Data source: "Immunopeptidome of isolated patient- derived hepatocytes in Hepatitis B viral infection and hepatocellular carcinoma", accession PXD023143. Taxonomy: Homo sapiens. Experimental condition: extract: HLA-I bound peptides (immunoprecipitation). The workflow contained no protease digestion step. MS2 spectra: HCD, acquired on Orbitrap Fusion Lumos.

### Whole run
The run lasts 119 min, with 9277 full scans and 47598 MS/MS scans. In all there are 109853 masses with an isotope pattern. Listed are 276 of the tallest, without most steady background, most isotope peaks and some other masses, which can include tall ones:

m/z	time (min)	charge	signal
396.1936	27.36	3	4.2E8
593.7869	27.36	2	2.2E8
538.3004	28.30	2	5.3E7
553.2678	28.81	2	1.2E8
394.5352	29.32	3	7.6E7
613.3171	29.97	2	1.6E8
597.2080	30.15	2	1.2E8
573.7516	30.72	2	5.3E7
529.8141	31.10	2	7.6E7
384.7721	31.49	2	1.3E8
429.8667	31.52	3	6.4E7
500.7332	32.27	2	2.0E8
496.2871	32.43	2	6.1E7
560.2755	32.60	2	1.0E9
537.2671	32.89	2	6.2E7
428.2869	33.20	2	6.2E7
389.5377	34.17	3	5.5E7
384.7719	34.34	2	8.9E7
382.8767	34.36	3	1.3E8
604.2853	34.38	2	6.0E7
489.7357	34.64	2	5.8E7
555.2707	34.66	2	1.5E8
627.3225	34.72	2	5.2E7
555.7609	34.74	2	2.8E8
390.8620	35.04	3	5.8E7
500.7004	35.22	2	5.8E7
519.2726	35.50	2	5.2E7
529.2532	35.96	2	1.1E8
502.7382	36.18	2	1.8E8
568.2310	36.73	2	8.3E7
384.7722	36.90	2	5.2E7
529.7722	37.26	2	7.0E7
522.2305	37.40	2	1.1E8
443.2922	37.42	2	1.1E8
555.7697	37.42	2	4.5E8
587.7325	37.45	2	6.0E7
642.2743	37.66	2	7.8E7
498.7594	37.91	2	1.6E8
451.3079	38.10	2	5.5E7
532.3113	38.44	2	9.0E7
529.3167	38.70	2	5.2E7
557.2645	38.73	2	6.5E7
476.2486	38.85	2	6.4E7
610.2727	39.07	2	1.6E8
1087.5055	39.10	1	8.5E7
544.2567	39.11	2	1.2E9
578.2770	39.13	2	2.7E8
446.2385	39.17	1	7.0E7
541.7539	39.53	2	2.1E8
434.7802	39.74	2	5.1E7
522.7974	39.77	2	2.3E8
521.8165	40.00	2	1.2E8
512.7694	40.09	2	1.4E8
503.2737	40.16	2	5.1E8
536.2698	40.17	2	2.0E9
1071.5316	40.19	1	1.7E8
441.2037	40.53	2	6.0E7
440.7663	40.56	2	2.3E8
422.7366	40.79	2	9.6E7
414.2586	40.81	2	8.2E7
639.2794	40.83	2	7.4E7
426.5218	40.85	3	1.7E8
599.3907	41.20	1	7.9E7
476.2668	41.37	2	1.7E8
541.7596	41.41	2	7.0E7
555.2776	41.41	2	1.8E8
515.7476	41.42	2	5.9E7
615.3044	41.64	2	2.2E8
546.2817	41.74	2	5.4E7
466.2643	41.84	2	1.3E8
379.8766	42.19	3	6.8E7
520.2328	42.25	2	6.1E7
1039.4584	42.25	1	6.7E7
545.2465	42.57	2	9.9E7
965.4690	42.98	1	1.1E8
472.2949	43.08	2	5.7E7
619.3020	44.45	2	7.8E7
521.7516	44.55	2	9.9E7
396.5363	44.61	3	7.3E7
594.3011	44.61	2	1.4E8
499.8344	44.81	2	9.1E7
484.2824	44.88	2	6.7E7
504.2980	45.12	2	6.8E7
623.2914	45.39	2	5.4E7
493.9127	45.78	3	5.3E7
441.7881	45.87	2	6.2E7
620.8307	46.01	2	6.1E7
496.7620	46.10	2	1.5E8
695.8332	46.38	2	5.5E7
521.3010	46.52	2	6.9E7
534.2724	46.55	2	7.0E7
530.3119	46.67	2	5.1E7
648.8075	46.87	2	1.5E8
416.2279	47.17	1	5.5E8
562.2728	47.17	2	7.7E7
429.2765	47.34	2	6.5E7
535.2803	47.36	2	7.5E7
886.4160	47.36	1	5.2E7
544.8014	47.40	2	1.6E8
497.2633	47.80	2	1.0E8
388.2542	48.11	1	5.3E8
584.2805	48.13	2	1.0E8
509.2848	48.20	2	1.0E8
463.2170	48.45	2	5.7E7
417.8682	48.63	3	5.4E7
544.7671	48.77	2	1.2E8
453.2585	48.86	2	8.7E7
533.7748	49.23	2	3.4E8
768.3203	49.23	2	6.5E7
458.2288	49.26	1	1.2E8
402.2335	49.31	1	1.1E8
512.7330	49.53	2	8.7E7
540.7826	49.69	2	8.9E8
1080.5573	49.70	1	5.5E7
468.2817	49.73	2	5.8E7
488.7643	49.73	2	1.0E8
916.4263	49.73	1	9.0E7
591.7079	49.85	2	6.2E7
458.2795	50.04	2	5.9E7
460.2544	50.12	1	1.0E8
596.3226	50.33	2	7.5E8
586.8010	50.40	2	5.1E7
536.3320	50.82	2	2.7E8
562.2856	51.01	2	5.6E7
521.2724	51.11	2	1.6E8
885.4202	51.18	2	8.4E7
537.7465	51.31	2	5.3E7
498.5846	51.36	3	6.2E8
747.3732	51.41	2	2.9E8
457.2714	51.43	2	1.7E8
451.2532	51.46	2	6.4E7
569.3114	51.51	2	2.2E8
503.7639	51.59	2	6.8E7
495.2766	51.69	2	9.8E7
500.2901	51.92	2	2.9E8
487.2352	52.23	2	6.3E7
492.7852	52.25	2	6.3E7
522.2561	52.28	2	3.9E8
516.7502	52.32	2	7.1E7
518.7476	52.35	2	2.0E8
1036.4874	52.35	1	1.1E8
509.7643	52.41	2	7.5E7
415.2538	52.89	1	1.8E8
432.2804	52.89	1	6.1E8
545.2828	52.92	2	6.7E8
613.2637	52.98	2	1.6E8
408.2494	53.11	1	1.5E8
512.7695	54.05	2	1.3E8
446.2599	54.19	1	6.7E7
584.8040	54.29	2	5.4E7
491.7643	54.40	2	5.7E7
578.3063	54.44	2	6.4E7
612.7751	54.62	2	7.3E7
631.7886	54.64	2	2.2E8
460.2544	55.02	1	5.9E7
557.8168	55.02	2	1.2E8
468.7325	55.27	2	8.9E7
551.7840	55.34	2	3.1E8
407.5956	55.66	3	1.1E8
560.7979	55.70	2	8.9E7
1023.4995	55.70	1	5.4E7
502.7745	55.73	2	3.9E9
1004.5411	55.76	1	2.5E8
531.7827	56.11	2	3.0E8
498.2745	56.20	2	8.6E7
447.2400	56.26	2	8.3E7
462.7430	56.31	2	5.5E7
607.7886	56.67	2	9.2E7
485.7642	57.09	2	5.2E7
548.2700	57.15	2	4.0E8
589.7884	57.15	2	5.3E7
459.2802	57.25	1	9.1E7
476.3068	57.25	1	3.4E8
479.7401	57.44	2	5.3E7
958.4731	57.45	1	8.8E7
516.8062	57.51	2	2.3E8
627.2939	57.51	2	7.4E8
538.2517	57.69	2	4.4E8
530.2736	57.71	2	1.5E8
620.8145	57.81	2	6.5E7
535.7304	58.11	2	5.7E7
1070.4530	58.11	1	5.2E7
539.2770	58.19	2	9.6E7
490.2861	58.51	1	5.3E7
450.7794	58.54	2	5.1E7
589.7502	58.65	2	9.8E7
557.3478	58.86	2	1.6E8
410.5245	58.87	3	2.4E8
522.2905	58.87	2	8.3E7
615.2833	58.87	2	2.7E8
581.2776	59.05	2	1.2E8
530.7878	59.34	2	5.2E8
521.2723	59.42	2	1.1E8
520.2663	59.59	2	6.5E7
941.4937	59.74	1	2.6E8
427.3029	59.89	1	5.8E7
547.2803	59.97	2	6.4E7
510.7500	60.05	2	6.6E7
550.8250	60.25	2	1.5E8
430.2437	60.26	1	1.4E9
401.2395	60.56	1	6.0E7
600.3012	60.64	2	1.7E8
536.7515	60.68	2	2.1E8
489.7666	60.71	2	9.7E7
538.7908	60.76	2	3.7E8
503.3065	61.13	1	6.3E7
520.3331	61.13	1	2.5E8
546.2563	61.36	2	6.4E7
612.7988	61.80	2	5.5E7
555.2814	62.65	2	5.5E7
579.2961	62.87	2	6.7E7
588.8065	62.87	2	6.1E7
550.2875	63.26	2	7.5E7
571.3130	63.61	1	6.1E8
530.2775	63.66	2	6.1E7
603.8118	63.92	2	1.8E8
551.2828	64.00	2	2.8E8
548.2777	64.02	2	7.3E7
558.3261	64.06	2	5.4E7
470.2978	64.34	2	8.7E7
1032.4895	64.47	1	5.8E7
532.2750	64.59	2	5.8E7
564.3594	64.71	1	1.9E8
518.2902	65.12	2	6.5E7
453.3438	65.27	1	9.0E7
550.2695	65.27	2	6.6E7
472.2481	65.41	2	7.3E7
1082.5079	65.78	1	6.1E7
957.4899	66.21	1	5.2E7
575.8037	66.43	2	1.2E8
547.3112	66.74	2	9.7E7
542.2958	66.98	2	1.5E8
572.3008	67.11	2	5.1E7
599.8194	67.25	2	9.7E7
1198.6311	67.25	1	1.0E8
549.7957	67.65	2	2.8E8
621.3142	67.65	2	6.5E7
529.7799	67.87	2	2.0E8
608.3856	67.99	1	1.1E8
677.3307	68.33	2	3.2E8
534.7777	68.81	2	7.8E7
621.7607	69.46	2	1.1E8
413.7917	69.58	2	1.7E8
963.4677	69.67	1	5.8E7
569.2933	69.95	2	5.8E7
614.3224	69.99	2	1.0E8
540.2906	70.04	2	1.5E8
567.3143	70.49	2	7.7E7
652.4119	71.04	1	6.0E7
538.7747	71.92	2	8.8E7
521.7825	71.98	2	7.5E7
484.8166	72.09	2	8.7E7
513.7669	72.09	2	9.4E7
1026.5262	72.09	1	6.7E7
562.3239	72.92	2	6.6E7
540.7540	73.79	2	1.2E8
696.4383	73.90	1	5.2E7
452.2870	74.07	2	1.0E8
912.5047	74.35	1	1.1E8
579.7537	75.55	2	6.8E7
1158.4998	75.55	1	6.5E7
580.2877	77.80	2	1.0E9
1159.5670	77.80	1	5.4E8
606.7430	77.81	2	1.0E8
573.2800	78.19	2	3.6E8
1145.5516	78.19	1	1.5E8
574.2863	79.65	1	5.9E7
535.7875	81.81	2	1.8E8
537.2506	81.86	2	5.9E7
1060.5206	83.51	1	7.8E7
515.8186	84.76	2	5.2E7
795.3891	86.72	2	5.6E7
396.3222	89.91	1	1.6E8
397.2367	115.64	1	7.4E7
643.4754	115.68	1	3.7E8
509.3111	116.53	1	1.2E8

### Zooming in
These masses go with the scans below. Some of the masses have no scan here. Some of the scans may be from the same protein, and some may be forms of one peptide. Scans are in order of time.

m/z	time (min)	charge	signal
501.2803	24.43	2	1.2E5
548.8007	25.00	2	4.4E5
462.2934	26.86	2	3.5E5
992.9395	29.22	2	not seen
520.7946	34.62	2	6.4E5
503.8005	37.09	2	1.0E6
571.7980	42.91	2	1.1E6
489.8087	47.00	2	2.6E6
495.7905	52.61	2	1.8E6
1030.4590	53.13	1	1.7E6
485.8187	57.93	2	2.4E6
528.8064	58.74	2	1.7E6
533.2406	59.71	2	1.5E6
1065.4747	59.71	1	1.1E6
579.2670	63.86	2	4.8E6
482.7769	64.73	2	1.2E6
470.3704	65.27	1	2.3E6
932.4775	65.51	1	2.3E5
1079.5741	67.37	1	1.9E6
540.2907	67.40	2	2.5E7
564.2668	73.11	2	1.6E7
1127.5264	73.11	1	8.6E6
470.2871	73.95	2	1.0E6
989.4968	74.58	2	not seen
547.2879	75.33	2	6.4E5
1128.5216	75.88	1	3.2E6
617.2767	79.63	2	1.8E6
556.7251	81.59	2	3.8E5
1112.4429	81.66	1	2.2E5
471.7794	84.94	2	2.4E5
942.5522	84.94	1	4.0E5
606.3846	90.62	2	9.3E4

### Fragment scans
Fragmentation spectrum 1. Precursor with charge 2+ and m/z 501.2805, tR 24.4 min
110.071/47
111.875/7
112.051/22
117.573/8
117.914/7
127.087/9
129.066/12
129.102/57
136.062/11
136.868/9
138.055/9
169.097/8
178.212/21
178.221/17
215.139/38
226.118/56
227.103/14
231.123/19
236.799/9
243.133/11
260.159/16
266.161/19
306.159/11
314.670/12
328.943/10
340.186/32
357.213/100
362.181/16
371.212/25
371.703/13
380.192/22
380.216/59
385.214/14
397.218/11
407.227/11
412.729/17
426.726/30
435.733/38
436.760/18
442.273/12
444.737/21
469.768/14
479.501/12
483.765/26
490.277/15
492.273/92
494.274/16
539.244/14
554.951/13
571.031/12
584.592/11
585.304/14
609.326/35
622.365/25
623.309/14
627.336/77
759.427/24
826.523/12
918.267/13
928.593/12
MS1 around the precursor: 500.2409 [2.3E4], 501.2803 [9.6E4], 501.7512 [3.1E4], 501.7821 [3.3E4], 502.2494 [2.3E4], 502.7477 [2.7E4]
Peak annotations: 260.159 is y_2; 357.213 is y_3; 494.274 is y_4; 622.365 is y_5; 759.427 is y_6; 380.216 is y_6++; 436.760 is y_7++; 243.133 is b_2; 380.192 is b_3; 371.703 is b_6++; 435.733 is b_7++; 340.186 is y_3-NH3; 362.181 is b_3-H2O; 490.277 is b_4-H2O; 627.336 is b_5-H2O; 426.726 is b_7-H2O++; 215.139 is a_2; 492.273 is p-H2O++; 226.118 is internal PQ; 266.161 is internal HK; 110.071 is imm H
Likeliest peptide: ELHKHPQL
Conf.: confident, 99%

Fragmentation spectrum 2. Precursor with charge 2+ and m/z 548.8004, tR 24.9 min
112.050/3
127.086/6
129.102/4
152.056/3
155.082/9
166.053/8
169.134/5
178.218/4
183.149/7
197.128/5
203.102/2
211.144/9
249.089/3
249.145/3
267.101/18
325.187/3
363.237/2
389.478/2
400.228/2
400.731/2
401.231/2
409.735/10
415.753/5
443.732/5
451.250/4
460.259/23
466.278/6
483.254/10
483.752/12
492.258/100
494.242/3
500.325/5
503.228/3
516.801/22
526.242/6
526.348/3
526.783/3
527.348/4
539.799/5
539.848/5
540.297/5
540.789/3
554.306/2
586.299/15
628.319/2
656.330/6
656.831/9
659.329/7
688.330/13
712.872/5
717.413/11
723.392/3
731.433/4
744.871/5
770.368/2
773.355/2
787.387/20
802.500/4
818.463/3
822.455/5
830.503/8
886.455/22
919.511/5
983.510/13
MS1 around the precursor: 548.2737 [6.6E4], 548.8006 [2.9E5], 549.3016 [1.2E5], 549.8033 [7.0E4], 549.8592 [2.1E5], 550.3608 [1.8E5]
Peak annotations: 166.053 is y_1; 267.101 is y_2; 503.228 is y_4; 659.329 is y_5; 787.387 is y_6; 886.455 is y_7; 443.732 is y_7++; 983.510 is y_8; 492.258 is y_8++; 211.144 is b_2; 731.433 is b_6; 830.503 is b_7; 415.753 is b_7++; 466.278 is b_8++; 203.102 is y_2-CH4SO; 249.089 is y_2-H2O; 723.392 is y_6-CH4SO; 770.368 is y_6-NH3; 822.455 is y_7-CH4SO; 919.511 is y_8-CH4SO; 460.259 is y_8-CH4SO++; 483.254 is y_8-H2O++; 183.149 is a_2; 802.500 is a_7; 516.801 is p-CH4SO++; 539.799 is p-H2O++; 169.134 is internal PV-CO; 197.128 is internal PV; 325.187 is internal PVQ; 717.413 is internal PVQRHV; 540.297 is p-H2O++ isotope
Likeliest peptide: IPVQRHVTM[+15.9949]
Conf.: confident, 99%

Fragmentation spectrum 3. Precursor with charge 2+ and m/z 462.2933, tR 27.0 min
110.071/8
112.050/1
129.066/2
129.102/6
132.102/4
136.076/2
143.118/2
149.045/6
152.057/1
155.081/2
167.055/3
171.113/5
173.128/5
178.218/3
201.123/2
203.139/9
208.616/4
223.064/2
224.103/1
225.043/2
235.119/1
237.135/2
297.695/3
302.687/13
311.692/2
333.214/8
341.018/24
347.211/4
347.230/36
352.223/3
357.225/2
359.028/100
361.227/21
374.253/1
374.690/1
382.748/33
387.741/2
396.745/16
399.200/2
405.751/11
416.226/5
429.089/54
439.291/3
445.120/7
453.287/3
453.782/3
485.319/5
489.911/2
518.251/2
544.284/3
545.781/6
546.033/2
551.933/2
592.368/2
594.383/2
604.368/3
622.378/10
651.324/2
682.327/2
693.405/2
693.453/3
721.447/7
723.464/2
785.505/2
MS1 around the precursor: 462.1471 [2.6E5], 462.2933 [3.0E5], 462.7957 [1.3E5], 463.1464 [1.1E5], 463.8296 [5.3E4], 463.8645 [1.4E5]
Peak annotations: 132.102 is y_1; 203.139 is y_2; 723.464 is y_6; 201.123 is b_2; 357.225 is b_3; 485.319 is b_4; 622.378 is b_5; 311.692 is b_5++; 721.447 is b_6; 361.227 is b_6++; 396.745 is b_7++; 604.368 is b_5-H2O; 302.687 is b_5-H2O++; 352.223 is b_6-H2O++; 387.741 is b_7-H2O++; 173.128 is a_2; 594.383 is a_5; 693.453 is a_6; 453.287 is p-H2O++; 453.782 is p-NH3++; 110.071 is imm H
Likeliest peptide: SIRKHVAL
Conf.: confident, 99%

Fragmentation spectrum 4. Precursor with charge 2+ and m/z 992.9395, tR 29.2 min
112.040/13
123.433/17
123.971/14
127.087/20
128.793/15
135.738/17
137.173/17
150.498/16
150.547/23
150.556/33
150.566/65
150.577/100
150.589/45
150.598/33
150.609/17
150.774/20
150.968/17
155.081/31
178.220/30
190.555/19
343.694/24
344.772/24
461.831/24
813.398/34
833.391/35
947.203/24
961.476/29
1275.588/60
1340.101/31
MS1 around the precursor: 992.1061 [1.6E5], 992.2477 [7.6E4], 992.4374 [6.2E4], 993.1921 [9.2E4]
Peak annotations: none made
Likeliest peptide: no peptide assigned

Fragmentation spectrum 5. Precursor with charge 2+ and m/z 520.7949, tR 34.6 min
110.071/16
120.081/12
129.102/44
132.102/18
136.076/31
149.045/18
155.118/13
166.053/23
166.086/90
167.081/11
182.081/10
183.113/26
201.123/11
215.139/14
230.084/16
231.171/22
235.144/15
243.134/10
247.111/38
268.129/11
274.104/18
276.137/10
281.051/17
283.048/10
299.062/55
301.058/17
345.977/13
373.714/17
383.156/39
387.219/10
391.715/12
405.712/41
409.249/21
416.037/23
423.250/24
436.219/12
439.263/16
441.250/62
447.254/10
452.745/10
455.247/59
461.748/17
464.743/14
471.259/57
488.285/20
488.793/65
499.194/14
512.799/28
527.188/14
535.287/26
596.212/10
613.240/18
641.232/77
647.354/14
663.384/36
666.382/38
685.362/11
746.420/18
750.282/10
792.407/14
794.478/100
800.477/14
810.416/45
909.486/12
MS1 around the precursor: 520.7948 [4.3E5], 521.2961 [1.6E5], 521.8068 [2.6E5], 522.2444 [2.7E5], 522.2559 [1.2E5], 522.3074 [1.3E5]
Peak annotations: 132.102 is y_1; 231.171 is y_2; 666.382 is y_6; 794.478 is y_7; 471.259 is y_8++; 247.111 is b_2; 647.354 is b_6; 810.416 is b_7; 405.712 is b_7++; 909.486 is b_8; 455.247 is b_8++; 439.263 is y_8-CH4SO++; 183.113 is b_2-CH4SO; 746.420 is b_7-CH4SO; 792.407 is b_7-H2O; 488.793 is p-CH4SO++; 436.219 is internal SGKY; 136.076 is imm Y
Likeliest peptide: VM[+15.9949]KSGKYVL
Conf.: confident, 99%

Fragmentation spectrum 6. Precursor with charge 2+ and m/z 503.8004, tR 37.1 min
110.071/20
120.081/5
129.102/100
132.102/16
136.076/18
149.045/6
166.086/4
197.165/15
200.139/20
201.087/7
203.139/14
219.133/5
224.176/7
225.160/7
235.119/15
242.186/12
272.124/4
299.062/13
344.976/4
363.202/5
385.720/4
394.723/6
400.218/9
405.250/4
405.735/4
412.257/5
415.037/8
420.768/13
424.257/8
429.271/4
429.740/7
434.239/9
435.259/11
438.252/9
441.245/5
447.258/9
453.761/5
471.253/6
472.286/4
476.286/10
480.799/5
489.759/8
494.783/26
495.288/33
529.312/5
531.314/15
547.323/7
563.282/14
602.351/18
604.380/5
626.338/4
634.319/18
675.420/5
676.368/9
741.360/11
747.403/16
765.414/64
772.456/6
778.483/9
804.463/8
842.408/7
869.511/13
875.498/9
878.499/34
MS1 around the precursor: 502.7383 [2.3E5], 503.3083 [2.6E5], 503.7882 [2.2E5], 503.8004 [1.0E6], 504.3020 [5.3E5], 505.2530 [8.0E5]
Peak annotations: 132.102 is y_1; 203.139 is y_2; 531.314 is y_5; 602.351 is y_6; 765.414 is y_7; 878.499 is y_8; 242.186 is b_2; 405.250 is b_3; 476.286 is b_4; 604.380 is b_5; 675.420 is b_6; 804.463 is b_7; 875.498 is b_8; 438.252 is b_8++; 747.403 is y_7-H2O; 224.176 is b_2-H2O; 225.160 is b_2-NH3; 429.740 is b_8-NH3++; 495.288 is p-NH3++; 272.124 is internal AEA; 363.202 is internal YAK; 400.218 is internal AKAE; 434.239 is internal YAKA; 136.076 is imm Y
Likeliest peptide: KLYAKAEAL
Conf.: confident, 99%

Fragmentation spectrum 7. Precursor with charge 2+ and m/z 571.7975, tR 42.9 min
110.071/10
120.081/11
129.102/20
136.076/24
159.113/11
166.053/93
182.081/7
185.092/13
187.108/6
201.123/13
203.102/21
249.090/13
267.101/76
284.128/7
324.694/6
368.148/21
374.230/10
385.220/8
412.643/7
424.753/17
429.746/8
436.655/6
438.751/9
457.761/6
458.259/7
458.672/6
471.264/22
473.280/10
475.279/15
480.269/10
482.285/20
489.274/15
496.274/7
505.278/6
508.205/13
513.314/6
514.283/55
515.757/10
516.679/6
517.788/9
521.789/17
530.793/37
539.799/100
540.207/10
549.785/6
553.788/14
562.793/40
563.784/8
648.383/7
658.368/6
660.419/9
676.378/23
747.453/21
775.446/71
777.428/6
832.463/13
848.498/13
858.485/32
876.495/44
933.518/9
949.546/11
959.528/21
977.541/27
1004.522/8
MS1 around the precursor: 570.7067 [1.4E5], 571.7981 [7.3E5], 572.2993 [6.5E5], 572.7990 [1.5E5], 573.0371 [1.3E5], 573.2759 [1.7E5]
Peak annotations: 166.053 is y_1; 267.101 is y_2; 368.148 is y_3; 514.283 is y_8++; 385.220 is b_3; 513.314 is b_4; 676.378 is b_5; 775.446 is b_6; 876.495 is b_7; 438.751 is b_7++; 977.541 is b_8; 489.274 is b_8++; 203.102 is y_2-CH4SO; 249.090 is y_2-H2O; 482.285 is y_8-CH4SO++; 505.278 is y_8-H2O++; 658.368 is b_5-H2O; 858.485 is b_7-H2O; 429.746 is b_7-H2O++; 959.528 is b_8-H2O; 480.269 is b_8-H2O++; 201.123 is a_2; 648.383 is a_5; 747.453 is a_6; 848.498 is a_7; 949.546 is a_8; 539.799 is p-CH4SO++; 562.793 is p-H2O++; 136.076 is imm Y
Likeliest peptide: DLRKYVTTM[+15.9949]
Conf.: confident, 99%

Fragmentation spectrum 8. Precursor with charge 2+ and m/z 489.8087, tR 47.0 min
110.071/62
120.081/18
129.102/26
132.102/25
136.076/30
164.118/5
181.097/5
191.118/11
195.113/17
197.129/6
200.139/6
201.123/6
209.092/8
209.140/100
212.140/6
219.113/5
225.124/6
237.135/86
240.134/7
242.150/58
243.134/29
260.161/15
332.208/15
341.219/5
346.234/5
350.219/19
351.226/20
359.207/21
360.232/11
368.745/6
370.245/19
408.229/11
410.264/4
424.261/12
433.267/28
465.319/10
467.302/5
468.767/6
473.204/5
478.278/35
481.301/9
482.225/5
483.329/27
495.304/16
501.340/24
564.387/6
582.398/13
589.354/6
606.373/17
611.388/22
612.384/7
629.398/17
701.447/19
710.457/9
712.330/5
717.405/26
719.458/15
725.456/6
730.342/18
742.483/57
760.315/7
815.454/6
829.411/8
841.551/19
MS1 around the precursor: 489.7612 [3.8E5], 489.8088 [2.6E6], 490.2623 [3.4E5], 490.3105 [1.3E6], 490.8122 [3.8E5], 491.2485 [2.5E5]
Peak annotations: 132.102 is y_1; 260.161 is y_2; 501.340 is y_4; 629.398 is y_5; 742.483 is y_6; 841.551 is y_7; 237.135 is b_2; 350.219 is b_3; 478.278 is b_4; 606.373 is b_5; 719.458 is b_6; 360.232 is b_6++; 424.261 is b_7++; 242.150 is y_2-H2O; 243.134 is y_2-NH3; 483.329 is y_4-H2O; 725.456 is y_6-NH3; 332.208 is b_3-H2O; 701.447 is b_6-H2O; 351.226 is b_6-H2O++; 209.140 is a_2; 481.301 is p-NH3++; 341.219 is internal VIQ; 370.245 is internal IQK; 110.071 is imm H
Likeliest peptide: HVIQKLQL
Conf.: confident, 99%

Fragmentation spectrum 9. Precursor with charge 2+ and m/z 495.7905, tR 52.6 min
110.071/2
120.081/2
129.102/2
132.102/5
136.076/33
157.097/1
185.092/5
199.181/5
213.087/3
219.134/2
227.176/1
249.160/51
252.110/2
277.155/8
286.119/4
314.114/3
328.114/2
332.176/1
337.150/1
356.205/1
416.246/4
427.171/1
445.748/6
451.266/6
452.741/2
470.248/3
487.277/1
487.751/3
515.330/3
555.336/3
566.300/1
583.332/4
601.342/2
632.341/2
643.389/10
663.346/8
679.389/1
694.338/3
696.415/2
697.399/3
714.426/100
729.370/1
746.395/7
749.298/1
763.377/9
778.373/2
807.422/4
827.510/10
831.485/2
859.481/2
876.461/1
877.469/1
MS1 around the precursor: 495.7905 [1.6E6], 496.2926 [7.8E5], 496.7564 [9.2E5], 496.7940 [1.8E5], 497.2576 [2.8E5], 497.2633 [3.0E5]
Peak annotations: 132.102 is y_1; 515.330 is y_4; 643.389 is y_5; 714.426 is y_6; 827.510 is y_7; 277.155 is b_2; 746.395 is b_6; 859.481 is b_7; 227.176 is y_2-H2O; 697.399 is y_6-NH3; 729.370 is b_6-NH3; 249.160 is a_2; 831.485 is a_7; 487.277 is p-NH3++; 356.205 is internal AQR; 470.248 is internal AQRN; 136.076 is imm Y
Likeliest peptide: YIAQRNLL
Conf.: confident, 99%

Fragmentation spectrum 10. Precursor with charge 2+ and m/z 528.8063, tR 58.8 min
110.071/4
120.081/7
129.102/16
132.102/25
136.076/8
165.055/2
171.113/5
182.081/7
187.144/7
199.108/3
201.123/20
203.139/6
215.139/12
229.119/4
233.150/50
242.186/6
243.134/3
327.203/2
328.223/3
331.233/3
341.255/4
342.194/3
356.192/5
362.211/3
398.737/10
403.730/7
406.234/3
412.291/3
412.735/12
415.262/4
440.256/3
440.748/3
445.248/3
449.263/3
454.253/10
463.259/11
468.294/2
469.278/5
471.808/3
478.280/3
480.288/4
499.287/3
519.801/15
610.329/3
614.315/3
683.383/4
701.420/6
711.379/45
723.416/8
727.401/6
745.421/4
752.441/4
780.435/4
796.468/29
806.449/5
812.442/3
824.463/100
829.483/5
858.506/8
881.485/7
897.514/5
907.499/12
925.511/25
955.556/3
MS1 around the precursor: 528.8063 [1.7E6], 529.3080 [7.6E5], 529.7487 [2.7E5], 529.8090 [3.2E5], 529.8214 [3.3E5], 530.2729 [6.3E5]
Peak annotations: 132.102 is y_1; 233.150 is y_2; 745.421 is y_7; 858.506 is y_8; 955.556 is y_9; 478.280 is y_9++; 199.108 is b_2; 468.294 is b_4; 711.379 is b_7; 356.192 is b_7++; 824.463 is b_8; 412.735 is b_8++; 925.511 is b_9; 463.259 is b_9++; 215.139 is y_2-H2O; 328.223 is y_3-H2O; 469.278 is y_9-H2O++; 806.449 is b_8-H2O; 403.730 is b_8-H2O++; 907.499 is b_9-H2O; 454.253 is b_9-H2O++; 171.113 is a_2; 683.383 is a_7; 796.468 is a_8; 897.514 is a_9; 519.801 is p-H2O++; 610.329 is internal PIRDGA
Likeliest peptide: TPIRDGALTL
Conf.: confident, 99%

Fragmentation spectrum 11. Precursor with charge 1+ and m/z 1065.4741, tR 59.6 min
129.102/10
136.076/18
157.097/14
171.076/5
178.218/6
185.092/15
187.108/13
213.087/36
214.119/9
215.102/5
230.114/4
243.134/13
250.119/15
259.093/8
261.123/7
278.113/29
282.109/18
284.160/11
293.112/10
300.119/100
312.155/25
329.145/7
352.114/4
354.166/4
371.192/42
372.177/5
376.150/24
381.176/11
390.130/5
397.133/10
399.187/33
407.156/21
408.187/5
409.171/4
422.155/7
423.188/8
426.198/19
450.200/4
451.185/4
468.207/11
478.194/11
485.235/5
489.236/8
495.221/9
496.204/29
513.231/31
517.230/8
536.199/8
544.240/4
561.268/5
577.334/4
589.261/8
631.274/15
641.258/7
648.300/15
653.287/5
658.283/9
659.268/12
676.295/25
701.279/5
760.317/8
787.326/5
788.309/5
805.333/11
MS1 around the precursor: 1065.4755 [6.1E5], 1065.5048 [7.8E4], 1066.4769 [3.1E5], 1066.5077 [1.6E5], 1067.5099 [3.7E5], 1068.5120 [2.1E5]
Peak annotations: 185.092 is b_2; 300.119 is b_3; 399.187 is b_4; 513.231 is b_5; 676.295 is b_6; 805.333 is b_7; 243.134 is y_2-H2O; 372.177 is y_3-H2O; 381.176 is b_4-H2O; 495.221 is b_5-H2O; 496.204 is b_5-NH3; 658.283 is b_6-H2O; 659.268 is b_6-NH3; 787.326 is b_7-H2O; 788.309 is b_7-NH3; 157.097 is a_2; 371.192 is a_4; 485.235 is a_5; 648.300 is a_6; 312.155 is internal PDV; 329.145 is internal DVN; 407.156 is internal NYE; 422.155 is internal YEE; 426.198 is internal PDVN; 536.199 is internal NYEE; 589.261 is internal PDVNY; 136.076 is imm Y
Likeliest peptide: SPDVNYEEL
Conf.: confident, 99%

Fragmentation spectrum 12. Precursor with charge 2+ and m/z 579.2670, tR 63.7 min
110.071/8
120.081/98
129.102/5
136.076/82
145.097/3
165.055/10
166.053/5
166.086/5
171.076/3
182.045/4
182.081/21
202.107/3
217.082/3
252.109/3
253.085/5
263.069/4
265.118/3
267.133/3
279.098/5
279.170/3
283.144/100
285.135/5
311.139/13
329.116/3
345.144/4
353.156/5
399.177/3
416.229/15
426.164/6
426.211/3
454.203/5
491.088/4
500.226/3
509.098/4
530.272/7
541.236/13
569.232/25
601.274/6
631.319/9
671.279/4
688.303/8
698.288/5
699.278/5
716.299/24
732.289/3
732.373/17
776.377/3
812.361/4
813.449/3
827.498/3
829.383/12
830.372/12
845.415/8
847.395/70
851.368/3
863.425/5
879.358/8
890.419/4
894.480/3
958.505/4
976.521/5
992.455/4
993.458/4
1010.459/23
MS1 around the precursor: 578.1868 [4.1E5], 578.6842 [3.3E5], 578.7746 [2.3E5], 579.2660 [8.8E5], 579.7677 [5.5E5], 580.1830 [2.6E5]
Peak annotations: 279.170 is y_2; 416.229 is y_3; 530.272 is y_4; 631.319 is y_5; 732.373 is y_6; 847.395 is y_7; 1010.459 is y_8; 311.139 is b_2; 426.164 is b_3; 879.358 is b_7; 829.383 is y_7-H2O; 830.372 is y_7-NH3; 992.455 is y_8-H2O; 283.144 is a_2; 851.368 is a_7; 217.082 is internal DT; 252.109 is internal NH; 279.098 is internal YD; 285.135 is internal HF; 353.156 is internal TNH; 399.177 is internal NHF; 454.203 is internal TTNH; 500.226 is internal TNHF; 110.071 is imm H; 120.081 is imm F; 136.076 is imm Y; 993.458 is y_8-H2O isotope
Likeliest peptide: FYDTTNHFL
Conf.: confident, 99%

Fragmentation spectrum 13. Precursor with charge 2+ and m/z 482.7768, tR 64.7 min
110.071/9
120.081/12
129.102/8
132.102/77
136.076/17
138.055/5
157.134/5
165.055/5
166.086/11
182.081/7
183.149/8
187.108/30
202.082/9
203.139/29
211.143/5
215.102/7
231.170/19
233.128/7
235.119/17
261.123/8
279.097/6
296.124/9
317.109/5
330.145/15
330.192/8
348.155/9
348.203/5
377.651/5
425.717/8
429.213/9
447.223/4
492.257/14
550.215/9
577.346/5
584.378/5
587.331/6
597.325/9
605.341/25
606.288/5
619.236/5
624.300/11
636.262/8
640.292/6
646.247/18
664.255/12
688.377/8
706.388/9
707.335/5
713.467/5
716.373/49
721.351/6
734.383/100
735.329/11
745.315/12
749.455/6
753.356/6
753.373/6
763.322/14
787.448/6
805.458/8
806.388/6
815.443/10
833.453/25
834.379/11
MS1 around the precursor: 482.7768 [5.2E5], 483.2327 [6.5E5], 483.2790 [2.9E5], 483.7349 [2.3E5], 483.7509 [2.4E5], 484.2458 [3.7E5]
Peak annotations: 132.102 is y_1; 231.170 is y_2; 235.119 is b_2; 348.203 is b_3; 492.257 is b_5; 605.341 is b_6; 734.383 is b_7; 833.453 is b_8; 330.192 is b_3-H2O; 587.331 is b_6-H2O; 716.373 is b_7-H2O; 815.443 is b_8-H2O; 577.346 is a_6; 706.388 is a_7; 805.458 is a_8; 183.149 is internal PI-CO; 211.143 is internal PI; 597.325 is internal PISGLE; 110.071 is imm H
Likeliest peptide: HPISGLEVL
Conf.: confident, 99%

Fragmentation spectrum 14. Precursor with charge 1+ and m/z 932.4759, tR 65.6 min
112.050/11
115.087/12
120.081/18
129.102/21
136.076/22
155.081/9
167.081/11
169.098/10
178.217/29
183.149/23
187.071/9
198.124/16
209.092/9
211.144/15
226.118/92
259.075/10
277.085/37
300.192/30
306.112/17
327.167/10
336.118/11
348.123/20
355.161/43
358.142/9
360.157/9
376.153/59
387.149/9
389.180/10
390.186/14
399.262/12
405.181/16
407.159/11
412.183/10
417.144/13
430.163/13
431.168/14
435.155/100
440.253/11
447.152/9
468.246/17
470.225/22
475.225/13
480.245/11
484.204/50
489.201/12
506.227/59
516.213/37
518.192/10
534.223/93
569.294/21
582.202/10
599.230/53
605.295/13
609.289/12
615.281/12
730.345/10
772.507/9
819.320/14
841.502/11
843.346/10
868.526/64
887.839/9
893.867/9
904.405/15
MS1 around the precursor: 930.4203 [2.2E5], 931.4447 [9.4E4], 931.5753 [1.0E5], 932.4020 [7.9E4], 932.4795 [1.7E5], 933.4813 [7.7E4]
Peak annotations: 300.192 is y_3; 399.262 is y_4; 306.112 is b_3; 435.155 is b_4; 534.223 is b_5; 730.345 is b_7; 417.144 is b_4-H2O; 470.225 is b_5-CH4SO; 516.213 is b_5-H2O; 569.294 is b_6-CH4SO; 615.281 is b_6-H2O; 407.159 is a_4; 506.227 is a_5; 348.123 is internal AM[+15.9949]E; 358.142 is internal M[+15.9949]EV-H2O; 376.153 is internal M[+15.9949]EV; 475.225 is internal M[+15.9949]EVV
Likeliest peptide: SAM[+15.9949]EVVPAL
Conf.: confident, 99%

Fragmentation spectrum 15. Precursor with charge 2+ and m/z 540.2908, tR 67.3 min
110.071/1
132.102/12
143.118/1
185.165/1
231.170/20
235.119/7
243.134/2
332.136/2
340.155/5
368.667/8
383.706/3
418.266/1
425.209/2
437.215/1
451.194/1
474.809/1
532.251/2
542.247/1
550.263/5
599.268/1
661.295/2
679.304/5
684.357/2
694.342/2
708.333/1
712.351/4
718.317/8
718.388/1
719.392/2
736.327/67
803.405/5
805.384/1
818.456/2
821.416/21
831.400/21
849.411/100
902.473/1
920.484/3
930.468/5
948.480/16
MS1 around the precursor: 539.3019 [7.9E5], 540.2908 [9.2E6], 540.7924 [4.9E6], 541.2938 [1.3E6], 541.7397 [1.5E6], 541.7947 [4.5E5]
Peak annotations: 132.102 is y_1; 231.170 is y_2; 235.119 is b_2; 451.194 is b_4; 550.263 is b_5; 679.304 is b_6; 340.155 is b_6++; 736.327 is b_7; 368.667 is b_7++; 849.411 is b_8; 425.209 is b_8++; 948.480 is b_9; 332.136 is b_3-H2O; 532.251 is b_5-H2O; 661.295 is b_6-H2O; 718.317 is b_7-H2O; 831.400 is b_8-H2O; 930.468 is b_9-H2O; 708.333 is a_7; 821.416 is a_8; 920.484 is a_9; 542.247 is internal PDTVE; 599.268 is internal PDTVEG; 110.071 is imm H
Likeliest peptide: HPDTVEGLVL
Conf.: confident, 99%

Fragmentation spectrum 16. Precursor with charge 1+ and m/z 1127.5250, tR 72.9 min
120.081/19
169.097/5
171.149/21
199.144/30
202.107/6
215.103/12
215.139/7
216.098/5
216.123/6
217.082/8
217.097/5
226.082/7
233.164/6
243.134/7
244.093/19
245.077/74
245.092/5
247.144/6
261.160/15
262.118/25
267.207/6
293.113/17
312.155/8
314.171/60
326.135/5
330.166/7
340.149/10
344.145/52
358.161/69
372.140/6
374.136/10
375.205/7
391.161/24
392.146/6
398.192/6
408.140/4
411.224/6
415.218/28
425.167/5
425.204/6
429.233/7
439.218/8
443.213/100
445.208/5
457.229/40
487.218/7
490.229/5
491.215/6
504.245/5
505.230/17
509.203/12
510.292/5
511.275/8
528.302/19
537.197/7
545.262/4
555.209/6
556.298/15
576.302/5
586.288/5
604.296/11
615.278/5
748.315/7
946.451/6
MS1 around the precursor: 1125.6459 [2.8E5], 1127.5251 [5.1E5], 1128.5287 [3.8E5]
Peak annotations: 425.167 is y_3; 199.144 is b_2; 314.171 is b_3; 443.213 is b_4; 556.298 is b_5; 946.451 is b_8; 293.113 is y_2-H2O; 555.209 is y_4-NH3; 425.204 is b_4-H2O; 171.149 is a_2; 415.218 is a_4; 528.302 is a_5; 326.135 is internal VDE-H2O; 340.149 is internal DEI-H2O; 344.145 is internal VDE; 358.161 is internal DEI; 375.205 is internal IFN; 391.161 is internal FNE; 457.229 is internal VDEI; 504.245 is internal EIFN; 505.230 is internal DEIF; 120.081 is imm F
Likeliest peptide: VVDEIFNEY
Conf.: confident, 99%

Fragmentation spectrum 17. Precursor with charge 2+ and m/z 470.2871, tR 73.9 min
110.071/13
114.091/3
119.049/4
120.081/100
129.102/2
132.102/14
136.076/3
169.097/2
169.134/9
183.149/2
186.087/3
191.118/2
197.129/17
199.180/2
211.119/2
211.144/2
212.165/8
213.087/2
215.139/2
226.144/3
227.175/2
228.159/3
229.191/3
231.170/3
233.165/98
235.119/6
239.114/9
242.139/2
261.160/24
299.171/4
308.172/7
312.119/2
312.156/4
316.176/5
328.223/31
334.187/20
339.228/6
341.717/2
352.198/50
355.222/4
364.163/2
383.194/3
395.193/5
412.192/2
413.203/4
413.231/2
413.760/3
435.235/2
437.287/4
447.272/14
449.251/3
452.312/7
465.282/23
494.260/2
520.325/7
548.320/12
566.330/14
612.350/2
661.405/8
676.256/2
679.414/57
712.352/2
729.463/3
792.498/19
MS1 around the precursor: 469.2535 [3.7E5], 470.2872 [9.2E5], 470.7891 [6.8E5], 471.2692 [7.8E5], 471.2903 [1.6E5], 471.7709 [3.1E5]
Peak annotations: 132.102 is y_1; 231.170 is y_2; 328.223 is y_3; 465.282 is y_4; 566.330 is y_5; 679.414 is y_6; 792.498 is y_7; 261.160 is b_2; 612.350 is b_5; 114.091 is y_1-H2O; 447.272 is y_4-H2O; 548.320 is y_5-H2O; 661.405 is y_6-H2O; 233.165 is a_2; 169.134 is internal PV-CO; 197.129 is internal PV; 199.180 is internal LL-CO; 211.119 is internal TH-CO; 215.139 is internal LT; 227.175 is internal LL; 235.119 is internal HP; 239.114 is internal TH; 334.187 is internal HPV; 352.198 is internal LTH; 435.235 is internal THPV; 449.251 is internal LTHP; 110.071 is imm H; 120.081 is imm F
Likeliest peptide: FLLTHPVL
Conf.: confident, 99%

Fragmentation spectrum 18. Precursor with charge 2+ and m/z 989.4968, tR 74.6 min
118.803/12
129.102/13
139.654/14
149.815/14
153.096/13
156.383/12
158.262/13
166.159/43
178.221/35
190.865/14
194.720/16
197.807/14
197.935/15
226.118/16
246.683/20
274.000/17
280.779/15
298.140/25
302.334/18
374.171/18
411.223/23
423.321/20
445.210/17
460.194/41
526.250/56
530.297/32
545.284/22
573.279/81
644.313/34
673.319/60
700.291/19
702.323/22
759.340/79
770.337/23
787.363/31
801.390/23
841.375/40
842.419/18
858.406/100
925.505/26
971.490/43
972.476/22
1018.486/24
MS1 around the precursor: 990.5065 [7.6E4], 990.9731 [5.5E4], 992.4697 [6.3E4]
Peak annotations: 374.171 is b_3; 445.210 is b_4; 673.319 is b_6; 787.363 is b_7; 858.406 is b_8; 971.490 is b_9; 770.337 is b_7-NH3; 841.375 is b_8-NH3; 298.140 is internal PEA; 411.223 is internal PEAL; 526.250 is internal PEALD; 573.279 is internal PGRFD
Likeliest peptide: FPEALDNALIRPGRFDM[+15.9949]
Conf.: doubtful, 30%
Next best: FPEALDNALIRP[+15.9949]GRFDM [doubtful, 5%]

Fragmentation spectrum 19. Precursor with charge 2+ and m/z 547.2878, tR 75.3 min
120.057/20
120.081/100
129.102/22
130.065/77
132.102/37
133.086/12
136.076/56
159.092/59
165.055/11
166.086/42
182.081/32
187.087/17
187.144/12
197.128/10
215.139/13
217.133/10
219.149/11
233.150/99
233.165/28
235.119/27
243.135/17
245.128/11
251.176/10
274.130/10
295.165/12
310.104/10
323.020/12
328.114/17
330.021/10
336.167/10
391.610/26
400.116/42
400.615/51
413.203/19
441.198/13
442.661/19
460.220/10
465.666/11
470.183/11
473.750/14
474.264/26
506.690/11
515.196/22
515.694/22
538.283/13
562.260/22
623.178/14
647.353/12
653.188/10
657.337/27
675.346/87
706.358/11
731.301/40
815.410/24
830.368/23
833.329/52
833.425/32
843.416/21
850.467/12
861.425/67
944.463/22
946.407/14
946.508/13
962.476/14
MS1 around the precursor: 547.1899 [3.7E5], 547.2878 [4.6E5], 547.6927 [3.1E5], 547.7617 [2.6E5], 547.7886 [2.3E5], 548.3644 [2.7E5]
Peak annotations: 132.102 is y_1; 233.150 is y_2; 235.119 is b_2; 336.167 is b_3; 562.260 is b_5; 675.346 is b_6; 861.425 is b_7; 962.476 is b_8; 215.139 is y_2-H2O; 657.337 is b_6-H2O; 843.416 is b_7-H2O; 944.463 is b_8-H2O; 647.353 is a_6; 538.283 is p-H2O++; 159.092 is imm W
Likeliest peptide: HPTPELWTL
Conf.: confident, 99%

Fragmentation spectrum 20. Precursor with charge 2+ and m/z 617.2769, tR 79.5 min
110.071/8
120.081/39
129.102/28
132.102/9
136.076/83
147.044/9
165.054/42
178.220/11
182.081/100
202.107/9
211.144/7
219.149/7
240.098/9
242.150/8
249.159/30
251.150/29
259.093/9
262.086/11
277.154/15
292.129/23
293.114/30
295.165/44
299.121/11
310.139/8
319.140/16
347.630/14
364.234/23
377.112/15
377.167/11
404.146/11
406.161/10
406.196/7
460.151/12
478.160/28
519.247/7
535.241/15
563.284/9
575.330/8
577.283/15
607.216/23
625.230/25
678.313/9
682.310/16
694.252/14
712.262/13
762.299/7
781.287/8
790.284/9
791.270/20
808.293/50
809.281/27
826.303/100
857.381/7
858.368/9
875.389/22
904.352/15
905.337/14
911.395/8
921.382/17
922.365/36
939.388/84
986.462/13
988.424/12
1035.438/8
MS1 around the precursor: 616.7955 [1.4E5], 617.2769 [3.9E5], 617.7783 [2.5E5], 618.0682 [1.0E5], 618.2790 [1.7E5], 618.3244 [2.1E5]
Peak annotations: 182.081 is y_1; 295.165 is y_2; 262.086 is b_2; 377.112 is b_3; 478.160 is b_4; 625.230 is b_5; 712.262 is b_6; 826.303 is b_7; 939.388 is b_8; 277.154 is y_2-H2O; 460.151 is b_4-H2O; 607.216 is b_5-H2O; 694.252 is b_6-H2O; 808.293 is b_7-H2O; 809.281 is b_7-NH3; 875.389 is b_8-CH4SO; 921.382 is b_8-H2O; 922.365 is b_8-NH3; 1035.438 is b_9-NH3; 911.395 is a_8; 120.081 is imm F; 136.076 is imm Y
Likeliest peptide: NM[+15.9949]DTFSNLLY
Conf.: confident, 99%

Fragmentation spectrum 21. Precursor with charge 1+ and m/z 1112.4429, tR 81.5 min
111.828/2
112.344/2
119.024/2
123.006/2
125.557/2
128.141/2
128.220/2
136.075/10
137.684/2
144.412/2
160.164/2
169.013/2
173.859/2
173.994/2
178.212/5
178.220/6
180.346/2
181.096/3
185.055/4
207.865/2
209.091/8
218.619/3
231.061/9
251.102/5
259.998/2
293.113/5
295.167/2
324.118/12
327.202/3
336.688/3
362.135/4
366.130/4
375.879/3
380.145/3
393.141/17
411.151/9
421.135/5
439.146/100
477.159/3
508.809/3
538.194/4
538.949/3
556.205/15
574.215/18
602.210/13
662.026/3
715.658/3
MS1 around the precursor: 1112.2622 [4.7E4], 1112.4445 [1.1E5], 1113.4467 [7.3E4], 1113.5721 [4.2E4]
Peak annotations: 295.167 is y_2; 209.091 is b_2; 324.118 is b_3; 439.146 is b_4; 602.210 is b_5; 421.135 is b_4-H2O; 181.096 is a_2; 411.151 is a_4; 574.215 is a_5; 231.061 is internal DD; 251.102 is internal SY; 293.113 is internal YE; 362.135 is internal YES-H2O; 380.145 is internal YES; 136.075 is imm Y
Likeliest peptide: [-17.0265]-QPDDYESYL
Conf.: confident, 99%

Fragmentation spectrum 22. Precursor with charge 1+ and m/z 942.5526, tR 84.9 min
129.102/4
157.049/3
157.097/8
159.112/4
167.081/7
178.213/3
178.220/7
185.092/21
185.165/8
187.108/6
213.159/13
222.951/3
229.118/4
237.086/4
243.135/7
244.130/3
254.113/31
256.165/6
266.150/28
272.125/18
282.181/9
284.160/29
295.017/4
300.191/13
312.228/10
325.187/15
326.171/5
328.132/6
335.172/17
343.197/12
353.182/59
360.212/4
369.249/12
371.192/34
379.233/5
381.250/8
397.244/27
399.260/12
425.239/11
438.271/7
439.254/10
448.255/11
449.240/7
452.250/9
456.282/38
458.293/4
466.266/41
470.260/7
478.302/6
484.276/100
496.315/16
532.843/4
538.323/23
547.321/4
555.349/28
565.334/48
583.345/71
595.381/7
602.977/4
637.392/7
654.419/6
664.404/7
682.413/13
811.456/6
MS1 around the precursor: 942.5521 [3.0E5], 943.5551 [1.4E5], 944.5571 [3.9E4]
Peak annotations: 360.212 is y_3; 185.092 is b_2; 272.125 is b_3; 371.192 is b_4; 484.276 is b_5; 583.345 is b_6; 682.413 is b_7; 811.456 is b_8; 243.135 is y_2-H2O; 353.182 is b_4-H2O; 466.266 is b_5-H2O; 565.334 is b_6-H2O; 664.404 is b_7-H2O; 157.097 is a_2; 244.130 is a_3; 343.197 is a_4; 456.282 is a_5; 555.349 is a_6; 654.419 is a_7; 159.112 is internal SV-CO; 185.165 is internal VL-CO; 187.108 is internal SV; 213.159 is internal VL; 229.118 is internal VE; 266.150 is internal PSV-H2O; 282.181 is internal SVL-H2O; 284.160 is internal PSV; 300.191 is internal SVL; 312.228 is internal VLV; 397.244 is internal PSVL; 399.260 is internal SVLV; 496.315 is internal PSVLV; 595.381 is internal PSVLVV
Likeliest peptide: SPSVLVVEL
Conf.: confident, 99%

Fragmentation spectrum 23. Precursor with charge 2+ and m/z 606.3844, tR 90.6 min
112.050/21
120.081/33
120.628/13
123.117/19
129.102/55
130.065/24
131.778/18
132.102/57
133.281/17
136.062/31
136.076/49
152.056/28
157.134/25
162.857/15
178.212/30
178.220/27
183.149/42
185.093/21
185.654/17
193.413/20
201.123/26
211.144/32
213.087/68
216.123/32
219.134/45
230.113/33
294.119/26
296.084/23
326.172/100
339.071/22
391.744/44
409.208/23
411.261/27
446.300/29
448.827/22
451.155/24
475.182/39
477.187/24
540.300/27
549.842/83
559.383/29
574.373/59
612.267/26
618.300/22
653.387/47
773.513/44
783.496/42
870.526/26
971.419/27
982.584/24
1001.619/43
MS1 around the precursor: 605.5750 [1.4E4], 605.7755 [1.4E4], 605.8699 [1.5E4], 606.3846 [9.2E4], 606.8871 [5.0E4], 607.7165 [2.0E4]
Peak annotations: 132.102 is y_1; 219.134 is y_2; 446.300 is y_4; 559.383 is y_5; 773.513 is y_7; 1001.619 is y_9; 549.842 is y_10++; 211.144 is b_2; 326.172 is b_3; 540.300 is b_5; 653.387 is b_6; 201.123 is y_2-H2O; 183.149 is a_2
Likeliest peptide: LPDITLLKVSL
Conf.: confident, 99%

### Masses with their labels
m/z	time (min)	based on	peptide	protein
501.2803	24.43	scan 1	ELHKHPQL	PARP8
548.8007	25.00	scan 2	IPVQRHVTM[+15.9949]	TDRD7
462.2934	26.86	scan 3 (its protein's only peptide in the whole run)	SIRKHVAL	FMC1 (rests on one peptide)
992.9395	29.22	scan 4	unlabelled	-
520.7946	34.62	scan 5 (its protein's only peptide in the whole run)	VM[+15.9949]KSGKYVL	RPL30 (rests on one peptide)
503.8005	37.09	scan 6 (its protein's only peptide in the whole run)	KLYAKAEAL	BROX (rests on one peptide)
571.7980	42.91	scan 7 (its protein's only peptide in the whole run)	DLRKYVTTM[+15.9949]	BPNT2 (rests on one peptide)
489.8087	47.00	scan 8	HVIQKLQL	SDS
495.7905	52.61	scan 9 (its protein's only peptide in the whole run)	YIAQRNLL	MYOM1 (rests on one peptide)
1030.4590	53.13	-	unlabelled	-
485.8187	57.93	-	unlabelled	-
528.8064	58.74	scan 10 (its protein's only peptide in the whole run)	TPIRDGALTL	METTL18 (rests on one peptide)
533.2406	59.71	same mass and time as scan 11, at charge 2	SPDVNYEEL	PSMC3
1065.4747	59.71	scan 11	SPDVNYEEL	PSMC3
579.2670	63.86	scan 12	FYDTTNHFL	HYAL1
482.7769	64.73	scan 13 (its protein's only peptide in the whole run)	HPISGLEVL	SYNE4 (rests on one peptide)
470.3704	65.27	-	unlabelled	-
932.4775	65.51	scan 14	SAM[+15.9949]EVVPAL	FBXO21
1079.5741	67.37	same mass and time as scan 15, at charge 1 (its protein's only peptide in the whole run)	HPDTVEGLVL	NDRG2 (rests on one peptide)
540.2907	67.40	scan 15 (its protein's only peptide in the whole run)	HPDTVEGLVL	NDRG2 (rests on one peptide)
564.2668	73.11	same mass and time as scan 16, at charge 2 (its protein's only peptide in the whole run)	VVDEIFNEY	RTCB (rests on one peptide)
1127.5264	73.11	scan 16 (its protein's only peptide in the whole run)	VVDEIFNEY	RTCB (rests on one peptide)
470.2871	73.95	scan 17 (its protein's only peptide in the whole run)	FLLTHPVL	EDC4 (rests on one peptide)
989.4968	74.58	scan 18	FPEALDNALIRPGRFDM[+15.9949] (only a guess)	YME1L1, if the peptide is right
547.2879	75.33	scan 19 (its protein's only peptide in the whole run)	HPTPELWTL	TRMT61A (rests on one peptide)
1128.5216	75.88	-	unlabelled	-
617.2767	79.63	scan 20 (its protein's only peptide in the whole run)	NM[+15.9949]DTFSNLLY	CDC23 (rests on one peptide)
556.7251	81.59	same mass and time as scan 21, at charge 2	[-17.0265]-QPDDYESYL	FBXO21
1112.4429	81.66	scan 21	[-17.0265]-QPDDYESYL	FBXO21
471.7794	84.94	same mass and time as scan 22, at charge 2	SPSVLVVEL	TDRD7
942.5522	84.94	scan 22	SPSVLVVEL	TDRD7
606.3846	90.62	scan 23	LPDITLLKVSL	ZSWIM6

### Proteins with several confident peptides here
- Scans 2 and 22: 2 peptides of Tudor domain-containing protein 7 (TDRD7, Q8NHU6). These scans cover residues 175-183 and 464-472 of its 1098 residues.
- Scans 14 and 21: 2 peptides of F-box only protein 21 (FBXO21, O94952). These scans cover residues 8-16 and 188-196 of its 628 residues.